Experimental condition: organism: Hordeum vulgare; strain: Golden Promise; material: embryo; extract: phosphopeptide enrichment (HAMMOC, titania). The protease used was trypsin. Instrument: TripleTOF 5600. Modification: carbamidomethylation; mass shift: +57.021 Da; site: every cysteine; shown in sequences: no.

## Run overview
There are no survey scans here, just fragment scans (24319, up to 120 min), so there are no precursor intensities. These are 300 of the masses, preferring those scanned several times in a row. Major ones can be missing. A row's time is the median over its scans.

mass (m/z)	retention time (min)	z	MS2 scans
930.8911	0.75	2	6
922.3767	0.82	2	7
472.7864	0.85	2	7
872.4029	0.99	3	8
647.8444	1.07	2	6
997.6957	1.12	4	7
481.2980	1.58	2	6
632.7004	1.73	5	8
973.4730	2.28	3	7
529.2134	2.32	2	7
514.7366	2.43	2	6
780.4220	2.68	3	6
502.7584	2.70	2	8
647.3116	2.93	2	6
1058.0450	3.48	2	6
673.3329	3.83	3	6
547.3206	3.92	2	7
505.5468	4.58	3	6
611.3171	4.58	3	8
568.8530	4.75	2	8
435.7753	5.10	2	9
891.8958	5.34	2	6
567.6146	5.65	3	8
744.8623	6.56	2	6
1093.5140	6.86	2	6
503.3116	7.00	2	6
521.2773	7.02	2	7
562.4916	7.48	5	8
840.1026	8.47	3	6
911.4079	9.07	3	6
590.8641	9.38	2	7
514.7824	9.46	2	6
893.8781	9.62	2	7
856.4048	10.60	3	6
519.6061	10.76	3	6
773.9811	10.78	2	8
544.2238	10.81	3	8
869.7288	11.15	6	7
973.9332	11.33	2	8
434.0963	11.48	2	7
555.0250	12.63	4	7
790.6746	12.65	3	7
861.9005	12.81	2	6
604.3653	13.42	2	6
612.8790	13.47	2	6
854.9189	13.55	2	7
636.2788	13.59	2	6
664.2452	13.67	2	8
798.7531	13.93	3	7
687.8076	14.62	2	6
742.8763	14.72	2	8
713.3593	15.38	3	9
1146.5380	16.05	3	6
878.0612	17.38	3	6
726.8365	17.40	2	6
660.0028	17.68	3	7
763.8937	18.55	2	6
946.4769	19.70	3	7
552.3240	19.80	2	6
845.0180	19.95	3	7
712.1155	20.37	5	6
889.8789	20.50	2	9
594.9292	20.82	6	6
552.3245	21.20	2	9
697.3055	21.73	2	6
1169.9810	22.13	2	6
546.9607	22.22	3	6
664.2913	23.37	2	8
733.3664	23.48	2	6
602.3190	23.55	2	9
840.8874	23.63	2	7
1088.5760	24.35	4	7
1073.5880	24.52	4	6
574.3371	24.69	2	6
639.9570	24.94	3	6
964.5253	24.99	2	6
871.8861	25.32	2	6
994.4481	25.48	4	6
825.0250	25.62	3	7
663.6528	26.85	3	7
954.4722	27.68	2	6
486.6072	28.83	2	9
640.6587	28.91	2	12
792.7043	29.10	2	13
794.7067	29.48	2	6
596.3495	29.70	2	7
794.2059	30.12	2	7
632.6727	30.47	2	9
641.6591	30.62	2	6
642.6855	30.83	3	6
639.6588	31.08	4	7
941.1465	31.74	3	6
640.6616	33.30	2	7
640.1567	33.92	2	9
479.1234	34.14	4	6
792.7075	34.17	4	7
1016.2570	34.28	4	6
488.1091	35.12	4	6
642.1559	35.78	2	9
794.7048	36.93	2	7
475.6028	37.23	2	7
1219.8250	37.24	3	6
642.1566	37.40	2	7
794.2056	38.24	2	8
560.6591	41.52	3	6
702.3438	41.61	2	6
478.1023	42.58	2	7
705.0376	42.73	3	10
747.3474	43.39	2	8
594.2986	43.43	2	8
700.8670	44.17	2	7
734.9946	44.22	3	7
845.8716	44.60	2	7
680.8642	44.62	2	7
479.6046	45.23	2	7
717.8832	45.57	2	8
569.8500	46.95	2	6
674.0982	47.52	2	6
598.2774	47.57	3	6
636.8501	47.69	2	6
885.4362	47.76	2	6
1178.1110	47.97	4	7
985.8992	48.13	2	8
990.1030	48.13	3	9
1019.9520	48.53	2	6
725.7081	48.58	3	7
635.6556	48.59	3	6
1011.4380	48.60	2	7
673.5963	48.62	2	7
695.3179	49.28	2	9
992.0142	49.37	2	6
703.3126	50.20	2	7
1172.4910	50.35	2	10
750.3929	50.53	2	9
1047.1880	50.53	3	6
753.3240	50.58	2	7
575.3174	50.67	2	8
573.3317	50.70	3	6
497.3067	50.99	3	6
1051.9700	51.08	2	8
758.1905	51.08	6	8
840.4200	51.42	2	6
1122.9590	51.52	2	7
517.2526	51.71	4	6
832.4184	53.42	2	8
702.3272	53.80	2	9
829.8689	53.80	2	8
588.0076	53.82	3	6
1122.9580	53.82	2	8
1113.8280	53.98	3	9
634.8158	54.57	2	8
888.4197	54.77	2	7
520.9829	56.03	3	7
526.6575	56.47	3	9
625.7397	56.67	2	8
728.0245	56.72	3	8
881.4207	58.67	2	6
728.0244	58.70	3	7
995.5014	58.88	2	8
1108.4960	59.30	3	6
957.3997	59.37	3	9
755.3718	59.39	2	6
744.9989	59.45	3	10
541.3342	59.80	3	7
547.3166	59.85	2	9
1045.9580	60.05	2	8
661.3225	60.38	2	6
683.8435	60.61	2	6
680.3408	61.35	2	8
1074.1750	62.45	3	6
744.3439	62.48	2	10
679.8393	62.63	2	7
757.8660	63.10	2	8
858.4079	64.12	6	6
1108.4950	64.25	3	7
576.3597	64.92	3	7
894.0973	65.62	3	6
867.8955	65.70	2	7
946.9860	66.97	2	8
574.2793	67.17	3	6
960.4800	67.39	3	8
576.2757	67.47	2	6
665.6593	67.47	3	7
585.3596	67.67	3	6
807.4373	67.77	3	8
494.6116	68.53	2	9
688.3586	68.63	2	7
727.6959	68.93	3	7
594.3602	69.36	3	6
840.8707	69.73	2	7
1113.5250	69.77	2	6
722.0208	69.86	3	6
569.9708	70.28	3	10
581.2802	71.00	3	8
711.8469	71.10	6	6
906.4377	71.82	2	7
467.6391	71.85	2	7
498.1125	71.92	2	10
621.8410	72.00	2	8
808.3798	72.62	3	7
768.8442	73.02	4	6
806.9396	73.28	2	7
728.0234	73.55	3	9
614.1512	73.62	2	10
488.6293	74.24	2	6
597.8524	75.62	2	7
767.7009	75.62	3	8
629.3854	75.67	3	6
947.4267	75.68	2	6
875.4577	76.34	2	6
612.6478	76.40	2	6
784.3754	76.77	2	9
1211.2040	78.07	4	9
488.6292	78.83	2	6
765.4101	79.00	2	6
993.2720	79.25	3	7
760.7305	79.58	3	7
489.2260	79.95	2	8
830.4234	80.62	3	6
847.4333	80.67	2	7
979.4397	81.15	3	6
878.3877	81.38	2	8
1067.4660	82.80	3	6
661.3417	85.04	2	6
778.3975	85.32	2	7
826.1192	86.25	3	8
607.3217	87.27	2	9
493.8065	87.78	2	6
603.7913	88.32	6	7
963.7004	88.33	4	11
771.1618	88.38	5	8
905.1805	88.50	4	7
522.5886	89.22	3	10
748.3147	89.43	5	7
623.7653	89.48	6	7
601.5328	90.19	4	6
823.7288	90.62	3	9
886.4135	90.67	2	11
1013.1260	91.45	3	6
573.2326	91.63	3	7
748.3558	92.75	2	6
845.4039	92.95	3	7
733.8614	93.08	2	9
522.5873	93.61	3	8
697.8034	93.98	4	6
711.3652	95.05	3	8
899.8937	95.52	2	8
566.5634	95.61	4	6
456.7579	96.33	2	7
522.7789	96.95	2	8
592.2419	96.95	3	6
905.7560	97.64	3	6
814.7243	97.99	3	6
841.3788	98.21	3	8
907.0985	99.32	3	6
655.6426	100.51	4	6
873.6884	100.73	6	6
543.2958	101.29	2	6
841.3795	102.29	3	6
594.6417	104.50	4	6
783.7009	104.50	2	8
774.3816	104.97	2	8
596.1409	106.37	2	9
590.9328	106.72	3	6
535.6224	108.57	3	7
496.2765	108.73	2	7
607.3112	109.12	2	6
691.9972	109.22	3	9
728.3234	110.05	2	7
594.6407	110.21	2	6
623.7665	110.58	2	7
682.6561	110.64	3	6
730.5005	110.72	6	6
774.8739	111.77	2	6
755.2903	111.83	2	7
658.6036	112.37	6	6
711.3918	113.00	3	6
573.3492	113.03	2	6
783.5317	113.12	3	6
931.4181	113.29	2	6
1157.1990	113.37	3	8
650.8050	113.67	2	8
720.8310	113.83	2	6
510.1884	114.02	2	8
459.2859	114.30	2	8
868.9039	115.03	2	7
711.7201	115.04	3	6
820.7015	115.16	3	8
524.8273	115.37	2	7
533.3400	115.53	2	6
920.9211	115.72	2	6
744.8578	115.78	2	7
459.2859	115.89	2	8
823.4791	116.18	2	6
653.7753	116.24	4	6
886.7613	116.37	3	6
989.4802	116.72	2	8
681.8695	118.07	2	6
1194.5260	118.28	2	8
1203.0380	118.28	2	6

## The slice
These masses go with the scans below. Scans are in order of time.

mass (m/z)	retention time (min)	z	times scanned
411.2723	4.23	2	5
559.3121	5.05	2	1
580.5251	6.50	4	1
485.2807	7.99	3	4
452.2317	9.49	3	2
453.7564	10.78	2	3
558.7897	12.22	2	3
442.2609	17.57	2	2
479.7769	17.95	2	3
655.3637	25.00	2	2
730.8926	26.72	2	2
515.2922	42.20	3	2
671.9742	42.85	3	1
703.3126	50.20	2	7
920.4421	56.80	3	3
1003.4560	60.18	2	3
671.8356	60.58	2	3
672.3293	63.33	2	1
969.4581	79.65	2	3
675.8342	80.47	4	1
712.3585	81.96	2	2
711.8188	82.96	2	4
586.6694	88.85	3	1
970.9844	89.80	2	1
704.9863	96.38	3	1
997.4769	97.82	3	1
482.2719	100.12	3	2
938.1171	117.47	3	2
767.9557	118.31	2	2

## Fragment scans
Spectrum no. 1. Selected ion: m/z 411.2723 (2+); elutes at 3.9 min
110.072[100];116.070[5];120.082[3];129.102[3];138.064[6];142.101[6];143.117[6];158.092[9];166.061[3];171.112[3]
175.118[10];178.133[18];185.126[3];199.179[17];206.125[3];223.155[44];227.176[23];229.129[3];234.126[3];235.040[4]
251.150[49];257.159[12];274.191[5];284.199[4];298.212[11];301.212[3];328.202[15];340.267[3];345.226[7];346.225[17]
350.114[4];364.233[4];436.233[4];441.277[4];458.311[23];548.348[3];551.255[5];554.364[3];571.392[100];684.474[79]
Fragment assignments:
immonium H 110.072
int. AV-CO 143.117
y1-NH3+ 158.092
int. AV 171.112
y1+ 175.118
int. LL-CO 199.179
a2+ 223.155
int. LL 227.176
b2+ 251.150
y2-NH3+ 257.159
y2+ 274.191
int. LLA 298.212
y3-NH3+ 328.202
y3+ 345.226
b3-H2O+ 346.225
b3+ 364.233
y4-NH3+ 441.277
y4+ 458.311
b5+ 548.348
y5-NH3+ 554.364
y5+ 571.392
y6+ 684.474
Best candidate: HLLLAVR
Est. probability: 0.98

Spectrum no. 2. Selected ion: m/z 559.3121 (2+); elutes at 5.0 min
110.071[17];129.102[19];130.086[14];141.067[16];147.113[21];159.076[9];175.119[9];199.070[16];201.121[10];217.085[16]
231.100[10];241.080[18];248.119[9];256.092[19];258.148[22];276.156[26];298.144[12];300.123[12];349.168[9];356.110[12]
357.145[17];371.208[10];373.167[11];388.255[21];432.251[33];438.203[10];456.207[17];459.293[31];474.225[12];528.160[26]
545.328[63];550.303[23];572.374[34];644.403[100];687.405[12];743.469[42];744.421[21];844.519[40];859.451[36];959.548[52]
Fragment assignments:
y1-H2O+ 129.102
y1-NH3+ 130.086
b2-H2O+ 141.067
y1+ 147.113
b2+ 159.076
int. TD-H2O 199.070
int. TD 217.085
b3-H2O+ 256.092
y2-H2O+ 258.148
y2+ 276.156
b4-H2O+ 357.145
y4+ 432.251
b5-H2O+ 456.207
b5+ 474.225
y5+ 545.328
precursor-H2O++ 550.303
y6+ 644.403
y7+ 743.469
y8+ 844.519
y9+ 959.548
Best candidate: GTDTVVLGVEK
Est. probability: 0.90

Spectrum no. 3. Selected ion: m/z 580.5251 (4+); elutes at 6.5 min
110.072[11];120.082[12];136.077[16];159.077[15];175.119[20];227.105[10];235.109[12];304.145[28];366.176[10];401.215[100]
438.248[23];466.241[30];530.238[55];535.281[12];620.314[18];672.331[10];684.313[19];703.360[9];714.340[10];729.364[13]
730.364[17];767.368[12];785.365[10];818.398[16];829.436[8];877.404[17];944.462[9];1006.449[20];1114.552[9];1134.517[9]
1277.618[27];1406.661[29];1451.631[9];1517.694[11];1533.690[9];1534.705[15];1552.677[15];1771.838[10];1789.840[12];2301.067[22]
Fragment assignments:
immonium Y 136.077
int. GT 159.077
y1+ 175.119
int. PE 227.105
int. YA 235.109
b2+ 304.145
y3+ 401.215
b4-CH4SO+ 466.241
b4+ 530.238
b6-CH4SO+ 620.314
b6+ 684.313
b7+ 785.365
y13++ 818.398
y9+ 1114.552
y10+ 1277.618
y12-NH3+ 1517.694
y12+ 1534.705
y15-H2O+ 1771.838
y15+ 1789.840
Best candidate: RM[Oxidation]PEPGTEQYAELERDPER
Est. probability: 0.90

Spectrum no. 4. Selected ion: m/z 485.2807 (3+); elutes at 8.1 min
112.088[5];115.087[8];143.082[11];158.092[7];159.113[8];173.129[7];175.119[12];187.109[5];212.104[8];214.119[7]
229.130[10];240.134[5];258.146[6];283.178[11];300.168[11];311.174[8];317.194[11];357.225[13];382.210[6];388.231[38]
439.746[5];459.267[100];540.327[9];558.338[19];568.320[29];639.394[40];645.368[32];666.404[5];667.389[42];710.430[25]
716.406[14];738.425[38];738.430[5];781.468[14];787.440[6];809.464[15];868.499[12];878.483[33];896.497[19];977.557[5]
Fragment assignments:
immonium R-NH3 112.088
int. AA-CO 115.087
int. AA 143.082
y1-NH3+ 158.092
int. SV-CO 159.113
a2+ 173.129
y1+ 175.119
int. SV 187.109
int. PGG 212.104
int. GGV 214.119
y2-NH3+ 229.130
int. ASV-H2O 240.134
int. ASV 258.146
y3-NH3+ 300.168
int. PGGV 311.174
y3+ 317.194
b3+ 357.225
int. PGGVA 382.210
y4+ 388.231
b10-H2O++ 439.746
y5+ 459.267
a6+ 540.327
y6+ 558.338
b6+ 568.320
a7+ 639.394
y7+ 645.368
b7+ 667.389
a8+ 710.430
y8+ 716.406
b8+ 738.425
a9+ 781.468
y9+ 787.440
b9+ 809.464
y10-H2O+ 868.499
b10-H2O+ 878.483
b10+ 896.497
b11-H2O+ 977.557
Best candidate: TVRPGGVAASVAAAAR
Est. probability: 0.99

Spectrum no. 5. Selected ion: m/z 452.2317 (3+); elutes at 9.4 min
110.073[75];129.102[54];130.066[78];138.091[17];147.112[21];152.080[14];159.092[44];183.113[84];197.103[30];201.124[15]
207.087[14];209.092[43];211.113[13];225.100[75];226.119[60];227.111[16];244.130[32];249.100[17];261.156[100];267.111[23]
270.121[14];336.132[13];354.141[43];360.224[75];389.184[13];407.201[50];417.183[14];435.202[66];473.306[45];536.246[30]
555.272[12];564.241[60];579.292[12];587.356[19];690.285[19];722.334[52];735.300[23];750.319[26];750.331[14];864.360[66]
Fragment assignments:
immonium H 110.073
y1-H2O+ 129.102
y1+ 147.112
immonium W 159.092
int. SH-CO 197.103
a2+ 201.124
int. SH-H2O 207.087
int. SH 225.100
b4++ 227.111
y2-NH3+ 244.130
int. HE-H2O 249.100
y2+ 261.156
int. HE 267.111
int. SHE-H2O 336.132
int. SHE 354.141
y3+ 360.224
b4-H2O+ 435.202
y4+ 473.306
y9-NH3++ 555.272
b5-H2O+ 564.241
y5+ 587.356
b6-H2O+ 750.319
b7-H2O+ 864.360
Best candidate: EVSHEWNLVNK
Est. probability: 0.99

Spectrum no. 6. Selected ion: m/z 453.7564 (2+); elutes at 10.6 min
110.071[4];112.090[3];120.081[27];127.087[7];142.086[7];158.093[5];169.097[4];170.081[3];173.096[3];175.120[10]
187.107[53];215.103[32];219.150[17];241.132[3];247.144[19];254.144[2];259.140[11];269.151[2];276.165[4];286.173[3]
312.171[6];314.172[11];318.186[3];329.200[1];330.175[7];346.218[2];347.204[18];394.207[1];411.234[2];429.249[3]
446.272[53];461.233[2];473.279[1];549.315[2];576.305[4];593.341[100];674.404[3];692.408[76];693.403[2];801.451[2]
Fragment assignments:
immonium F 120.081
y1-NH3+ 158.093
y1+ 175.120
a2+ 187.107
b2+ 215.103
int. VF-CO 219.150
int. VF 247.144
y2-NH3+ 259.140
y2+ 276.165
a3+ 286.173
b3+ 314.172
y3-NH3+ 330.175
y3+ 347.204
y4-NH3+ 429.249
y4+ 446.272
y5+ 593.341
y6-H2O+ 674.404
y6+ 692.408
Best candidate: DVVFVATR
Est. probability: 0.99

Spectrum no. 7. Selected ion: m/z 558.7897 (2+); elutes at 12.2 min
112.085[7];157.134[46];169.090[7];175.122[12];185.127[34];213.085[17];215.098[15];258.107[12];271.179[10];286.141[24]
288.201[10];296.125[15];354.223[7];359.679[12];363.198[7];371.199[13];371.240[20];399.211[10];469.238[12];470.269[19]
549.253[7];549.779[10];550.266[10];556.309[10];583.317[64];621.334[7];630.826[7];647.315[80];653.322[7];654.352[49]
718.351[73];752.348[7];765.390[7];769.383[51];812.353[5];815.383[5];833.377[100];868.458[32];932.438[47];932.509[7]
Fragment assignments:
immonium R-NH3 112.085
a2+ 157.134
b2+ 185.127
int. PD 213.085
y2+ 288.201
y6++ 359.679
y3-CH4SO+ 371.240
precursor-H2O++ 549.779
y4+ 550.266
y5-CH4SO+ 583.317
y5+ 647.315
y6-CH4SO+ 654.352
y6+ 718.351
y7-CH4SO+ 769.383
y7+ 833.377
y8+ 932.438
Best candidate: ALVDAPDM[Oxidation]IR
Est. probability: 0.99

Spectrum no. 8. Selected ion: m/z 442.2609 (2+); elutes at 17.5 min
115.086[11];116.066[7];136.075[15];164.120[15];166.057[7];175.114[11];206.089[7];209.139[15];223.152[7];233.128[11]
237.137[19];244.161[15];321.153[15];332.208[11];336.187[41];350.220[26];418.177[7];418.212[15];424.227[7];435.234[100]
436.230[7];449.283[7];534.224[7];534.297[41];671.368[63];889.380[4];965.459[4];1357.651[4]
Fragment assignments:
immonium Y 136.075
int. HV-CO 209.139
int. HV 237.137
y2-NH3+ 321.153
b3-H2O+ 332.208
y5++ 336.187
b3+ 350.220
y3-NH3+ 418.212
y3+ 435.234
b4+ 449.283
y4+ 534.297
y5+ 671.368
Best candidate: VIHVPYR
Est. probability: 0.90

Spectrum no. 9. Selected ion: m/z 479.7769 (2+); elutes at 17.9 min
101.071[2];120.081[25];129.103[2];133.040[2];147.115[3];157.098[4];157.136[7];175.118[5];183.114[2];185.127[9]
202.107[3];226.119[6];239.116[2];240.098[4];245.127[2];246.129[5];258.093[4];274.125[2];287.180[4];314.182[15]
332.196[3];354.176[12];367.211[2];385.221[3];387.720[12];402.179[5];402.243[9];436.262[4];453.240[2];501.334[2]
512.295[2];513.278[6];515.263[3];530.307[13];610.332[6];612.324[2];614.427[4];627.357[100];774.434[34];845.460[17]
Fragment assignments:
immonium Q 101.071
immonium F 120.081
a2+ 157.136
y1+ 175.118
b2+ 185.127
int. PQ 226.119
int. FP 245.127
y5++ 314.182
b3+ 332.196
int. PQQ 354.176
y3-NH3+ 385.221
y6++ 387.720
y3+ 402.243
y4-H2O+ 512.295
y4-NH3+ 513.278
y4+ 530.307
y5-NH3+ 610.332
y5+ 627.357
y6+ 774.434
y7+ 845.460
Best candidate: LAFPQQVR
Est. probability: 0.99

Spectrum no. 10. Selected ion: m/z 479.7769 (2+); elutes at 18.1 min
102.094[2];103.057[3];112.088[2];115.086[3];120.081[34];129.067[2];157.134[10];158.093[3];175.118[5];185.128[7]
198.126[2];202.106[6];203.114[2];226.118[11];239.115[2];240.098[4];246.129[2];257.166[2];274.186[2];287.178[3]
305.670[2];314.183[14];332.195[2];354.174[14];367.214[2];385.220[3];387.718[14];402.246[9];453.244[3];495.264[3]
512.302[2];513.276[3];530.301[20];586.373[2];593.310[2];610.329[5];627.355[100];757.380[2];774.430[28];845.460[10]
The same precursor as scan 9 and at about the same time. Recurring here: scan 9's y1+, y3+, y4+, y5+, y5++, y6+, y6++ and y7+.
Fragment assignments:
immonium R-NH3 112.088
immonium F 120.081
a2+ 157.134
y1-NH3+ 158.093
y1+ 175.118
b2+ 185.128
int. PQ 226.118
y2+ 274.186
y5-NH3++ 305.670
y5++ 314.183
b3+ 332.195
int. PQQ 354.174
y3-NH3+ 385.220
y6++ 387.718
y3+ 402.246
int. PQQV 453.244
y4-NH3+ 513.276
y4+ 530.301
y5-NH3+ 610.329
y5+ 627.355
y6+ 774.430
y7+ 845.460
Best candidate: LAFPQQVR
Est. probability: 0.99

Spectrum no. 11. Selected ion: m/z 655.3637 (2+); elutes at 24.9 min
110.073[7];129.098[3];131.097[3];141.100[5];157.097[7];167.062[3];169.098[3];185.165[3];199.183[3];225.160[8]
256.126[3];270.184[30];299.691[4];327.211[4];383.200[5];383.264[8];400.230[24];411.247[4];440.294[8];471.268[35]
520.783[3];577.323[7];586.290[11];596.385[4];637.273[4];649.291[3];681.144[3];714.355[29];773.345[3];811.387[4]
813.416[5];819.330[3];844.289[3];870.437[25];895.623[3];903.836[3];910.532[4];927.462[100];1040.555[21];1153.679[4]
Fragment assignments:
b2+ 157.097
int. AP 169.098
b3+ 270.184
y4-NH3+ 383.200
b4+ 383.264
y4+ 400.230
b5+ 440.294
y5+ 471.268
y11++ 520.783
y12++ 577.323
y6+ 586.290
b7+ 596.385
y7+ 714.355
y8+ 813.416
y9+ 870.437
y10+ 927.462
y11+ 1040.555
Best candidate: GVLLGGVQDAPAGR
Est. probability: 0.99

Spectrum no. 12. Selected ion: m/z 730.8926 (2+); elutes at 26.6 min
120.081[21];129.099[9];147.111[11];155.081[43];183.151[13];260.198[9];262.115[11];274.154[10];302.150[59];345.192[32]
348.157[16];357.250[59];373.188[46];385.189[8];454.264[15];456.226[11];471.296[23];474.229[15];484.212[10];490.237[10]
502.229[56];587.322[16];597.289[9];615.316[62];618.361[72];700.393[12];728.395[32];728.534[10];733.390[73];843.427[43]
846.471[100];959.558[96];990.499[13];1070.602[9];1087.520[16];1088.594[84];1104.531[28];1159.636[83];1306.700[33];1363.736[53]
Fragment assignments:
immonium F 120.081
y1+ 147.111
b2+ 155.081
y2+ 260.198
a3+ 274.154
b3+ 302.150
a4+ 345.192
int. FAE 348.157
y3+ 357.250
b4+ 373.188
y4-NH3+ 454.264
y4+ 471.296
b5-H2O+ 484.212
b5+ 502.229
a6+ 587.322
b6+ 615.316
y5+ 618.361
b7+ 728.395
y6+ 733.390
b8+ 843.427
y7+ 846.471
y8+ 959.558
b9+ 990.499
y9-H2O+ 1070.602
b10-NH3+ 1087.520
y9+ 1088.594
b10+ 1104.531
y10+ 1159.636
y11+ 1306.700
y12+ 1363.736
Best candidate: PGFAELIDFNPIK
Est. probability: 0.99

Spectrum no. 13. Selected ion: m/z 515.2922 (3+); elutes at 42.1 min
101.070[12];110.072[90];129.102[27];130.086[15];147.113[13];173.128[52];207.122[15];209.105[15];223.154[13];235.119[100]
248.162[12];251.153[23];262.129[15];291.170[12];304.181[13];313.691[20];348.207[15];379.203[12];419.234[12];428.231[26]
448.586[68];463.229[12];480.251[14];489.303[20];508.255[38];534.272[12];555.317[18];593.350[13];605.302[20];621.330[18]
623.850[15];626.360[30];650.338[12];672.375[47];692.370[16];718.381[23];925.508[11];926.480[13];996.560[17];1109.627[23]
Fragment assignments:
immonium H 110.072
y1-H2O+ 129.102
y1-NH3+ 130.086
y1+ 147.113
a2+ 173.128
y2+ 248.162
y13+++ 448.586
y5+ 489.303
y11++ 555.317
int. PHLADA 605.302
y12++ 623.850
y6+ 626.360
y13++ 672.375
y9+ 925.508
y11+ 1109.627
Best candidate: TVPHLADAIHAAVTK
Est. probability: 0.99

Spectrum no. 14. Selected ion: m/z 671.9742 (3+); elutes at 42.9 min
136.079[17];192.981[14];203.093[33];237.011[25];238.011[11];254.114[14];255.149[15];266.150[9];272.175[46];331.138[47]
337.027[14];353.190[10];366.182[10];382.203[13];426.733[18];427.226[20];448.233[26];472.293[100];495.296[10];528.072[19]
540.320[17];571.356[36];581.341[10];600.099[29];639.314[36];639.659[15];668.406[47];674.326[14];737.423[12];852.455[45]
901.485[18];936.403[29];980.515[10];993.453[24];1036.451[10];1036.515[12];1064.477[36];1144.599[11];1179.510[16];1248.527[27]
Fragment assignments:
y2-NH3+ 255.149
y2+ 272.175
y8-H3PO4++ 426.733
b3+ 448.233
y4+ 472.293
y5+ 571.356
precursor-H3PO4+++ 639.314
y6+ 668.406
b5+ 674.326
y7-H3PO4+ 737.423
y8-H3PO4+ 852.455
b7+ 936.403
y10-H3PO4+ 980.515
b8+ 993.453
b9+ 1064.477
b10+ 1179.510
b11-H3PO4+ 1248.527
Best candidate: YQRPEFDGADS[Phospho]PVSIPR
Est. probability: 0.99

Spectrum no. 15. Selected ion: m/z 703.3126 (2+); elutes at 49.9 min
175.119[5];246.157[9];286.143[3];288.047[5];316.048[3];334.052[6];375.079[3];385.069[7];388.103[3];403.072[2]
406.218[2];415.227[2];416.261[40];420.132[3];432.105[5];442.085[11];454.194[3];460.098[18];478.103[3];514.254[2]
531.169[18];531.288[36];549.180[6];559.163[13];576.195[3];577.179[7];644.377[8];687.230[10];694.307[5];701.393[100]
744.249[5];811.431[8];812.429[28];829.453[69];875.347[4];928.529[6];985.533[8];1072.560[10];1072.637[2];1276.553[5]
Fragment assignments:
y1+ 175.119
y2+ 246.157
y5-NH3+ 514.254
y5+ 531.288
y6+ 644.377
precursor-H2O++ 694.307
y7+ 701.393
b7-H2O+ 744.249
b8+ 875.347
Best candidate: VT[Phospho]SGS[Phospho]IGLVADAR
Est. probability: 0.55
Alternatives: VT[Phospho]S[Phospho]GSIGLVADAR, probability 0.20; VTS[Phospho]GS[Phospho]IGLVADAR, probability 0.15
Too few site-determining ions to place the modification firmly.

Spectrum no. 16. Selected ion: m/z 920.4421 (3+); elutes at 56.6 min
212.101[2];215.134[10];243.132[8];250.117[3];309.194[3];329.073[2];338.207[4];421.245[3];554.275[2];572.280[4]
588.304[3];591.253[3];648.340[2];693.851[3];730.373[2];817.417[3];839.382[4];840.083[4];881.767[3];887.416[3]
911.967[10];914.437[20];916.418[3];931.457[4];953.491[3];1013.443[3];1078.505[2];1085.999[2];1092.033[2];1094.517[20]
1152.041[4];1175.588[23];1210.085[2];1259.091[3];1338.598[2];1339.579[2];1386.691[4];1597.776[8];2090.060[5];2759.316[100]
Fragment assignments:
int. PN 212.101
b2+ 243.132
b3-H2O+ 338.207
b5-H2O+ 554.275
y9++ 588.304
int. PST[Phospho]PK 591.253
y11++ 693.851
y6+ 817.417
y15++ 911.967
precursor-H2O+++ 914.437
y7+ 931.457
y16-H3PO4++ 953.491
y18-NH3++ 1085.999
y18++ 1094.517
y19++ 1152.041
y9+ 1175.588
y21-H3PO4++ 1210.085
y21++ 1259.091
y11+ 1386.691
y13+ 1597.776
y18-H3PO4+ 2090.060
precursor+ 2759.316
Best candidate: EIITDPST[Phospho]PKPNPNPFNYEHQIK
Est. probability: 0.85

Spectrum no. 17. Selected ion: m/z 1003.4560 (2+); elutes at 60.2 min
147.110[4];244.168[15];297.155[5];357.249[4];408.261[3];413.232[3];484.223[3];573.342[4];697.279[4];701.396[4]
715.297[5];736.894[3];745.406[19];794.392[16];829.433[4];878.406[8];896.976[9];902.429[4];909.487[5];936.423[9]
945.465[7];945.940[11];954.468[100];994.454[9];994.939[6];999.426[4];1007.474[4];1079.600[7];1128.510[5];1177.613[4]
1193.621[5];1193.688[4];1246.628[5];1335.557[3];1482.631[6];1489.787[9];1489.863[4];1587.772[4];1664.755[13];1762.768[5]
Fragment assignments:
y2+ 244.168
int. PAQ 297.155
y3+ 357.249
y5-H3PO4+ 573.342
b7-H2O+ 697.279
y6-H3PO4+ 701.396
b7+ 715.297
y14-H3PO4++ 745.406
y14++ 794.392
y16++ 902.429
y8-H3PO4+ 909.487
y7+ 936.423
y17++ 945.940
precursor-H3PO4++ 954.468
precursor-H2O++ 994.454
precursor-NH3++ 994.939
b10+ 999.426
y8+ 1007.474
y10-H3PO4+ 1079.600
y11-H3PO4+ 1193.621
b14+ 1482.631
y14-H3PO4+ 1489.787
y14+ 1587.772
b16-H3PO4+ 1664.755
b16+ 1762.768
Best candidate: DSSEPAQNGLAHQFS[Phospho]LPK
Est. probability: 0.99

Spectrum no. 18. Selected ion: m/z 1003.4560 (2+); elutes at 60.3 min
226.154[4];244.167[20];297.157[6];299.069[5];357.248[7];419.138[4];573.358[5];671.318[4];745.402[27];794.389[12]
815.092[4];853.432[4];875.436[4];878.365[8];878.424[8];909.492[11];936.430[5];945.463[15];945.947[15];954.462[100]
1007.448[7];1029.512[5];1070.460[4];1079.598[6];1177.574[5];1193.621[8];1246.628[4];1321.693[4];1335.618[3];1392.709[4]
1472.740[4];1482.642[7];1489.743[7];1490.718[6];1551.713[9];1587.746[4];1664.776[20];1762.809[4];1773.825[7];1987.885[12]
Same precursor as scan 17 and at about the same time. Shared peaks include that scan's b14+, y2+, y3+, y7+, y14+, y14++ and y17++.
Fragment assignments:
y2-H2O+ 226.154
y2+ 244.167
int. PAQ 297.157
y3+ 357.248
b4+ 419.138
y5+ 671.318
y14-H3PO4++ 745.402
y14++ 794.389
y16-H3PO4++ 853.432
y8-H3PO4+ 909.492
y7+ 936.430
y17++ 945.947
precursor-H3PO4++ 954.462
b11+ 1070.460
y10-H3PO4+ 1079.598
y10+ 1177.574
y11-H3PO4+ 1193.621
y12-H3PO4+ 1321.693
b13+ 1335.618
b14+ 1482.642
y13+ 1490.718
y14+ 1587.746
b16-H3PO4+ 1664.776
Best candidate: DSSEPAQNGLAHQFS[Phospho]LPK
Est. probability: 0.99

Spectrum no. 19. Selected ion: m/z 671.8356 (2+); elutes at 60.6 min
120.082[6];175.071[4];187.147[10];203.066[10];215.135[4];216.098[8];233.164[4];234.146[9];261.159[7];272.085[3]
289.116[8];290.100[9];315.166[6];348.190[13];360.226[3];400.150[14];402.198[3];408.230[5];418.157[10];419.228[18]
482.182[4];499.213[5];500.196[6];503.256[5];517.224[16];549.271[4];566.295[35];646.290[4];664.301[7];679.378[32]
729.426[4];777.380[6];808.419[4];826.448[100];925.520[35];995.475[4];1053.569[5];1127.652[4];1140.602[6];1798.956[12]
Fragment assignments:
immonium F 120.082
a2+ 175.071
b2+ 203.066
int. SQ 216.098
int. FL-CO 233.164
y2+ 234.146
int. FL 261.159
b3-H2O+ 272.085
b3+ 290.100
int. SQV 315.166
y3+ 348.190
b4-H2O+ 400.150
y4-NH3+ 402.198
int. FLF 408.230
b4+ 418.157
y4+ 419.228
b5-H2O+ 499.213
b5-NH3+ 500.196
b5+ 517.224
y5-NH3+ 549.271
y5+ 566.295
b6-H2O+ 646.290
b6+ 664.301
y6+ 679.378
b7+ 777.380
y7-H2O+ 808.419
y7+ 826.448
y8+ 925.520
b9+ 995.475
y9+ 1053.569
y10+ 1140.602
Best candidate: SDSQVFLFANSK
Est. probability: 0.99

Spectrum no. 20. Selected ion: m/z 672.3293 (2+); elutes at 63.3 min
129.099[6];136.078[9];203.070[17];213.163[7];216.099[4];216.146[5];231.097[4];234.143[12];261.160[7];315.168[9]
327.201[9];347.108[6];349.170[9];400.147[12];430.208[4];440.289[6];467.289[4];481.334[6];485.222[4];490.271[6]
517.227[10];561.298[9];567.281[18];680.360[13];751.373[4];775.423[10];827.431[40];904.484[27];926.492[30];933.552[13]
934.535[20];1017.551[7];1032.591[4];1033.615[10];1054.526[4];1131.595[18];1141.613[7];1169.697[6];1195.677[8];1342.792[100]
Relative to scan 19, the neutral mass is about 0.99 Da heavier. Shared peaks include that scan's b2+, b5+ and y2+. Moved by the same mass: that scan's y3+ to 349.170, y5+ to 567.281, y6+ to 680.360, y7+ to 827.431, y8+ to 926.492.
Fragment assignments:
b2+ 203.070
y2+ 234.143
int. SQV 315.168
y3+ 349.170
b4-H2O+ 400.147
b5+ 517.227
y5+ 567.281
y6+ 680.360
y7+ 827.431
y8+ 926.492
Best candidate: SDSQVFLFAN[Deamidated]SK
Est. probability: 0.98

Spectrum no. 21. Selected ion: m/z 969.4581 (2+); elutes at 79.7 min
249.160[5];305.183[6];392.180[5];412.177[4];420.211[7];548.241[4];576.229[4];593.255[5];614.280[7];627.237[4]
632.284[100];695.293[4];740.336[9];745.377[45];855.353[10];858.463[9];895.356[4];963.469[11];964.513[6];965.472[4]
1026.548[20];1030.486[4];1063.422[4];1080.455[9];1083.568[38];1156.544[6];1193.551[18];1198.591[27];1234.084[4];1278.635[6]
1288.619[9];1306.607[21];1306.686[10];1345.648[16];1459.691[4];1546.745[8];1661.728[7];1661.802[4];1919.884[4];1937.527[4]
Fragment assignments:
a2+ 249.160
y3+ 305.183
b3+ 392.180
y4+ 420.211
b5-NH3+ 576.229
b5+ 593.255
y6-H2O+ 614.280
y6+ 632.284
b6+ 740.336
y7+ 745.377
b7+ 855.353
y8+ 858.463
b8-NH3+ 895.356
y10+ 1026.548
b10-NH3+ 1063.422
b10+ 1080.455
y11+ 1083.568
b11+ 1193.551
y12+ 1198.591
a12+ 1278.635
b12-H2O+ 1288.619
b12+ 1306.607
y13+ 1345.648
y14+ 1459.691
y15+ 1546.745
Best candidate: YIDSNFDGPALLPDDSAK
Est. probability: 0.99

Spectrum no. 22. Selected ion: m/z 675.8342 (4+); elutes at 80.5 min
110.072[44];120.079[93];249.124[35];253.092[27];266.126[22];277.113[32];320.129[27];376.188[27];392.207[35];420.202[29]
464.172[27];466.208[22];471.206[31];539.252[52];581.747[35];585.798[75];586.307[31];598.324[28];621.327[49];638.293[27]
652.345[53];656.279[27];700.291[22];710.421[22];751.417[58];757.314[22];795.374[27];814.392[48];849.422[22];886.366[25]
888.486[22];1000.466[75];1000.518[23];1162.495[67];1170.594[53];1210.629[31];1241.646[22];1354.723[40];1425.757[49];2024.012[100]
Fragment assignments:
immonium H 110.072
immonium F 120.079
a2+ 249.124
int. AGH 266.126
b2+ 277.113
y3+ 376.188
int. PANH 420.202
y4+ 539.252
b11++ 581.747
y10++ 585.798
y11++ 621.327
b12++ 638.293
y5+ 652.345
y6+ 751.417
b16++ 814.392
y7+ 888.486
b11+ 1162.495
y10+ 1170.594
y11+ 1241.646
y12+ 1354.723
y13+ 1425.757
Best candidate: FEEAAGHFSDAIALAPANHVLYSNR
Est. probability: 0.99

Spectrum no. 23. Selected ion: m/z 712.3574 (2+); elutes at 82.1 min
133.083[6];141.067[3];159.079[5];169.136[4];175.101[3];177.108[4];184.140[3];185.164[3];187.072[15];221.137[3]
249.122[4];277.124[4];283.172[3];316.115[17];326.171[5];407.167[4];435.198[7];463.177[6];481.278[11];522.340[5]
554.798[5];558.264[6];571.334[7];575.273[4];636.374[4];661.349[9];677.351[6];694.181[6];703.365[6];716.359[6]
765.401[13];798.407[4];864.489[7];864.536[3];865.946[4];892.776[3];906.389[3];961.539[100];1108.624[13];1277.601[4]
Fragment assignments:
a2+ 159.079
b2+ 187.072
b3+ 316.115
int. PVE 326.171
b4+ 463.177
y8++ 481.278
y9++ 554.798
y5+ 636.374
precursor-H2O++ 703.365
y6+ 765.401
y7+ 864.489
y8+ 961.539
y9+ 1108.624
b11+ 1277.601
Best candidate: GEEFPVENYIVK
Est. probability: 0.99

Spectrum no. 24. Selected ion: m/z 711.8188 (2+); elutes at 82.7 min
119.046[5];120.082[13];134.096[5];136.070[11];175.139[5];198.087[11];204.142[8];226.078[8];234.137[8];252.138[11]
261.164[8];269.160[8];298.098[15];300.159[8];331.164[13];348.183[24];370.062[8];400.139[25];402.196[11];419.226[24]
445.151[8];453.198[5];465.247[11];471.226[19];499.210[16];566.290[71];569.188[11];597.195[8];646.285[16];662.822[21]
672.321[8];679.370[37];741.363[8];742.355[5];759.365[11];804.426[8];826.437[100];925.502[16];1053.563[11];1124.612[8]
Compared with scan 19, this peptide measures about 79.97 Da heavier. Shared peaks include that scan's y3+, y4+, y5+, y6+, y7+, y8+ and y9+. Moved by the same mass: scan 19's b3+ to 370.062, b5+ to 597.195.
Fragment assignments:
immonium F 120.082
y3-NH3+ 331.164
y3+ 348.183
b3+ 370.062
b4-H3PO4+ 400.139
y4-NH3+ 402.196
y4+ 419.226
b5-H3PO4+ 499.210
y5+ 566.290
a5+ 569.188
b5+ 597.195
b6-H3PO4+ 646.285
precursor-H3PO4++ 662.822
y6+ 679.370
b7-H3PO4+ 759.365
y7+ 826.437
y8+ 925.502
y9+ 1053.563
Best candidate: S[Phospho]DSQVFLFANSK
Est. probability: 0.70
Alternatives: SDS[Phospho]QVFLFANSK, probability 0.30
Too few site-determining ions to place the modification firmly.

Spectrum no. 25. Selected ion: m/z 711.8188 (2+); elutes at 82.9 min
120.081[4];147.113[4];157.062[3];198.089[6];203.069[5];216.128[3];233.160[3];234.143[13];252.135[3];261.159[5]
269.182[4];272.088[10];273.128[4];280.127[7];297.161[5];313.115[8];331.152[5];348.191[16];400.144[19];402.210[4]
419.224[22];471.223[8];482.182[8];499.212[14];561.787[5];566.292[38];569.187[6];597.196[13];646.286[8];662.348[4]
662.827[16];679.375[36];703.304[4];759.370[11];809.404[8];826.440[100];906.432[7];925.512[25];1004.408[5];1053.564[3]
Compared with scan 19, this peptide measures about 79.97 Da heavier. Recurring here: scan 19's y2+, y3+, y4+, y5+, y6+, y7+, y8+ and y9+. Moved by the same mass: that scan's b5+ to 597.196.
Fragment assignments:
immonium F 120.081
y1+ 147.113
b2+ 203.069
y2+ 234.143
int. FL 261.159
b3-H3PO4+ 272.088
y3+ 348.191
b4-H3PO4+ 400.144
y4+ 419.224
b5-H3PO4+ 499.212
y5+ 566.292
b5+ 597.196
b6-H3PO4+ 646.286
y6-NH3+ 662.348
precursor-H3PO4++ 662.827
y6+ 679.375
precursor-NH3++ 703.304
b7-H3PO4+ 759.370
y7-NH3+ 809.404
y7+ 826.440
b8-H3PO4+ 906.432
y8+ 925.512
b8+ 1004.408
y9+ 1053.564
Best candidate: SDS[Phospho]QVFLFANSK
Est. probability: 0.90
Alternatives: S[Phospho]DSQVFLFANSK, probability 0.10
Too few site-determining ions to place the modification firmly.

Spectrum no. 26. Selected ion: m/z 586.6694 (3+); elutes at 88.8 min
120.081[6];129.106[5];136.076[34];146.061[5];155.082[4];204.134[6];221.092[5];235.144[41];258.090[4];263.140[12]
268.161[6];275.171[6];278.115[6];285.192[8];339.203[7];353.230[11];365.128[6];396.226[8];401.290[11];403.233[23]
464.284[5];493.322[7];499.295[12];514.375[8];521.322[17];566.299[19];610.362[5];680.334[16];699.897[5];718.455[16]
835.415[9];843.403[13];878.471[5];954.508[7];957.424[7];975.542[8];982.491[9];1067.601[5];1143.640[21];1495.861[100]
Fragment assignments:
immonium F 120.081
immonium Y 136.076
a2+ 235.144
int. PC 258.090
b2+ 263.140
int. PVR 353.230
int. CGF 365.128
y3+ 401.290
y13+++ 499.295
y4+ 514.375
int. PVRPA 521.322
y12++ 699.897
y6+ 718.455
y8+ 975.542
y10+ 1143.640
y13+ 1495.861
Best candidate: YVPVRPAPCGFILLR
Est. probability: 0.99

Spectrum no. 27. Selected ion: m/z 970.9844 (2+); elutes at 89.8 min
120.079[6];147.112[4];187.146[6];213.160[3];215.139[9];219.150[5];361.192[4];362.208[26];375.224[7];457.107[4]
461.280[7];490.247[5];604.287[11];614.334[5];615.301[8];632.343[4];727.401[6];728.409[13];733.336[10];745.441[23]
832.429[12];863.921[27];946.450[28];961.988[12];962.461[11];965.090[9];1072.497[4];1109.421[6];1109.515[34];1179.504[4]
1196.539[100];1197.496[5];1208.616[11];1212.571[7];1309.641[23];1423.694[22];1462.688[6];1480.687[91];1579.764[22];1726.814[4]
Fragment assignments:
immonium F 120.079
y1+ 147.112
a2+ 187.146
b2+ 215.139
b3+ 362.208
y3+ 375.224
b4+ 461.280
y4+ 490.247
y5+ 604.287
b6-H2O+ 614.334
b6+ 632.343
b7-H2O+ 727.401
b7-NH3+ 728.409
y6+ 733.336
y15++ 863.921
y8+ 946.450
precursor-H2O++ 961.988
precursor-NH3++ 962.461
y9+ 1109.515
y10-NH3+ 1179.504
y10+ 1196.539
b11+ 1208.616
y11+ 1309.641
y12+ 1423.694
y13-H2O+ 1462.688
y13+ 1480.687
y14+ 1579.764
y15+ 1726.814
Best candidate: TLFVGNLSYNVENDEVK
Est. probability: 0.99

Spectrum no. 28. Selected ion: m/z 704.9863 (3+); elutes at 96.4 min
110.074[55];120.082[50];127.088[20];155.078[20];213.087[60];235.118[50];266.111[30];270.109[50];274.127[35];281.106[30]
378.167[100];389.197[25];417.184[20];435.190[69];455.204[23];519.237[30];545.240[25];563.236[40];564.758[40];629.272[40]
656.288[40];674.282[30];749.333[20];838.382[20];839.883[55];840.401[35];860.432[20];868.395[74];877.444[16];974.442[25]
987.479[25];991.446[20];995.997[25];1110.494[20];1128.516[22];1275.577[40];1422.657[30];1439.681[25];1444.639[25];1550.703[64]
Fragment assignments:
immonium H 110.074
immonium F 120.082
int. PD 213.087
b2+ 235.118
int. GPD 270.109
b3-H2O+ 274.127
y3+ 378.167
y4-H2O+ 417.184
y4+ 435.190
b6-H2O+ 519.237
y5-H2O+ 545.240
y5+ 563.236
b11++ 564.758
b7-H2O+ 656.288
y6-NH3+ 674.282
y7+ 838.382
b15++ 839.883
b16++ 868.395
b18++ 974.442
b11-H2O+ 1110.494
b11+ 1128.516
b12+ 1275.577
b13+ 1422.657
b14+ 1550.703
Best candidate: HPGGSTHPDLEFFQQGPDF
Est. probability: 0.90

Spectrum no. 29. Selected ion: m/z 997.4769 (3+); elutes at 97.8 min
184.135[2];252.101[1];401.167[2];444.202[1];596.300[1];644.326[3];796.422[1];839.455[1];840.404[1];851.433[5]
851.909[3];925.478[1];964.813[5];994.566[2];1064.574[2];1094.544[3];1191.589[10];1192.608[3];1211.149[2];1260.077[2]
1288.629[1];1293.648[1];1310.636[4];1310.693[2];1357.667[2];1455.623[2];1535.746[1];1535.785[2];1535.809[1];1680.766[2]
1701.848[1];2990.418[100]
Fragment assignments:
b4+ 401.167
y11++ 596.300
y6+ 644.326
b8+ 796.422
b16-H3PO4++ 851.433
b9+ 925.478
precursor-H3PO4+++ 964.813
y10+ 1094.544
y11+ 1191.589
b12-NH3+ 1293.648
b12+ 1310.636
y13-H3PO4+ 1357.667
y13+ 1455.623
b14+ 1535.785
y15+ 1680.766
b16-H3PO4+ 1701.848
precursor+ 2990.418
Best candidate: AAEEAPKVEEQKPQPS[Phospho]PPPQQPAAEEK
Est. probability: 0.90

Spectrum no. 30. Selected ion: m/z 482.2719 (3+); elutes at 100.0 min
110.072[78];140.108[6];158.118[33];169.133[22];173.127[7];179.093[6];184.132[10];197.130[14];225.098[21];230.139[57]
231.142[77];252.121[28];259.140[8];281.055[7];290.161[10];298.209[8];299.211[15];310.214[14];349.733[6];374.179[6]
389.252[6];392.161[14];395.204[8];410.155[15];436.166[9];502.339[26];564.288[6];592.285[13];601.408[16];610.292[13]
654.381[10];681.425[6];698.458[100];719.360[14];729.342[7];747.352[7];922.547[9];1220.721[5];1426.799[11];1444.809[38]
Fragment assignments:
immonium H 110.072
int. PV-CO 169.133
int. PV 197.130
b2+ 225.098
y2-NH3+ 259.140
int. PVL 310.214
y6++ 349.733
b7++ 374.179
y3+ 389.252
b4+ 395.204
y4+ 502.339
b6-H2O+ 592.285
y5+ 601.408
b6+ 610.292
y12++ 654.381
y6-NH3+ 681.425
y6+ 698.458
a7+ 719.360
b7-H2O+ 729.342
b7+ 747.352
y8+ 922.547
y11+ 1220.721
precursor+ 1444.809
Best candidate: HSLGQSHPVLLTR
Est. probability: 0.99

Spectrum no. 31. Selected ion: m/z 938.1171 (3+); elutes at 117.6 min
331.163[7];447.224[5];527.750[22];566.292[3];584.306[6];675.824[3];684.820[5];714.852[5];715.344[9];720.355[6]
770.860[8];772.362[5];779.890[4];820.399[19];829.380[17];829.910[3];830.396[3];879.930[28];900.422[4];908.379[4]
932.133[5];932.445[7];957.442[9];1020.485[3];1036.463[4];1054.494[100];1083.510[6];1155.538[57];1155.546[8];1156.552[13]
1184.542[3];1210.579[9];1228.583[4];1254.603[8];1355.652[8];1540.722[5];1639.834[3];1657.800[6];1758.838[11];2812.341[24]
Fragment assignments:
b4+ 331.163
y4+ 447.224
y12++ 527.750
b7-H2O+ 566.292
b7+ 584.306
y7+ 715.344
y8+ 772.362
y9+ 829.380
y10+ 900.422
precursor-NH3+++ 932.445
y11+ 957.442
y12+ 1054.494
b13+ 1083.510
y13+ 1155.538
y26-H2O++ 1155.546
b14+ 1184.542
y14+ 1254.603
y15+ 1355.652
b18-H2O+ 1540.722
b19+ 1657.800
b20+ 1758.838
precursor+ 2812.341
Best candidate: ATGTPGVGAQDGATTTATVTPGAGGPGNGQDK
Est. probability: 0.90

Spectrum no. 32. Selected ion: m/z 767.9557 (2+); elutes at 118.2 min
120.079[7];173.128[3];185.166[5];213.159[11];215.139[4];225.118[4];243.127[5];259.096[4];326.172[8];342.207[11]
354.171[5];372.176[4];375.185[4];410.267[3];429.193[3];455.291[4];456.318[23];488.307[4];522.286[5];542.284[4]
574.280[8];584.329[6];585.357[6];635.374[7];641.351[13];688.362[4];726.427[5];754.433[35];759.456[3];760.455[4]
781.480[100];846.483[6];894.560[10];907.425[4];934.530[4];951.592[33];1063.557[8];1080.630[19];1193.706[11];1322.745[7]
Fragment assignments:
a2+ 185.166
b2+ 213.159
int. PVE 326.172
b3+ 342.207
int. ELE 372.176
b4+ 455.291
y4+ 456.318
b5+ 584.329
y5+ 585.357
int. PVEPVL 635.374
b6+ 641.351
b7+ 754.433
precursor-NH3++ 759.456
y7+ 781.480
y8+ 894.560
y9+ 951.592
y10+ 1080.630
y11+ 1193.706
y12+ 1322.745
Best candidate: VLELEGIPVEPVLK
Est. probability: 0.99

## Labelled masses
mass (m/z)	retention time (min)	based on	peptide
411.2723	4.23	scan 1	HLLLAVR
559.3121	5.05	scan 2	GTDTVVLGVEK
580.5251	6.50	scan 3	RM[Oxidation]PEPGTEQYAELERDPER
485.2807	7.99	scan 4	TVRPGGVAASVAAAAR
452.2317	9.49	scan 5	EVSHEWNLVNK
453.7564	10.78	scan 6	DVVFVATR
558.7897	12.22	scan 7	ALVDAPDM[Oxidation]IR
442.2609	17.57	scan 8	VIHVPYR
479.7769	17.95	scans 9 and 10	LAFPQQVR
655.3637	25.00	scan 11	GVLLGGVQDAPAGR
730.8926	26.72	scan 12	PGFAELIDFNPIK
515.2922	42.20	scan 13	TVPHLADAIHAAVTK
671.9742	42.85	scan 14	YQRPEFDGADS[Phospho]PVSIPR
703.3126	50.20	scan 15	VT[Phospho]SGS[Phospho]IGLVADAR (site uncertain)
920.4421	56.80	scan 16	EIITDPST[Phospho]PKPNPNPFNYEHQIK
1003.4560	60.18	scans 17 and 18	DSSEPAQNGLAHQFS[Phospho]LPK
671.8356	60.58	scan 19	SDSQVFLFANSK
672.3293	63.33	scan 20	SDSQVFLFAN[Deamidated]SK
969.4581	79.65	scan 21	YIDSNFDGPALLPDDSAK
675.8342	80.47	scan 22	FEEAAGHFSDAIALAPANHVLYSNR
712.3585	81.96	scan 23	GEEFPVENYIVK
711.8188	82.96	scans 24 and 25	SDS[Phospho]QVFLFANSK (site uncertain)
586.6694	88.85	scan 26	YVPVRPAPCGFILLR
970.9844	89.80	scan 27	TLFVGNLSYNVENDEVK
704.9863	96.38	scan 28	HPGGSTHPDLEFFQQGPDF
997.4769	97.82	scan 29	AAEEAPKVEEQKPQPS[Phospho]PPPQQPAAEEK
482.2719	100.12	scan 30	HSLGQSHPVLLTR
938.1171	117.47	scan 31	ATGTPGVGAQDGATTTATVTPGAGGPGNGQDK
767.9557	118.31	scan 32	VLELEGIPVEPVLK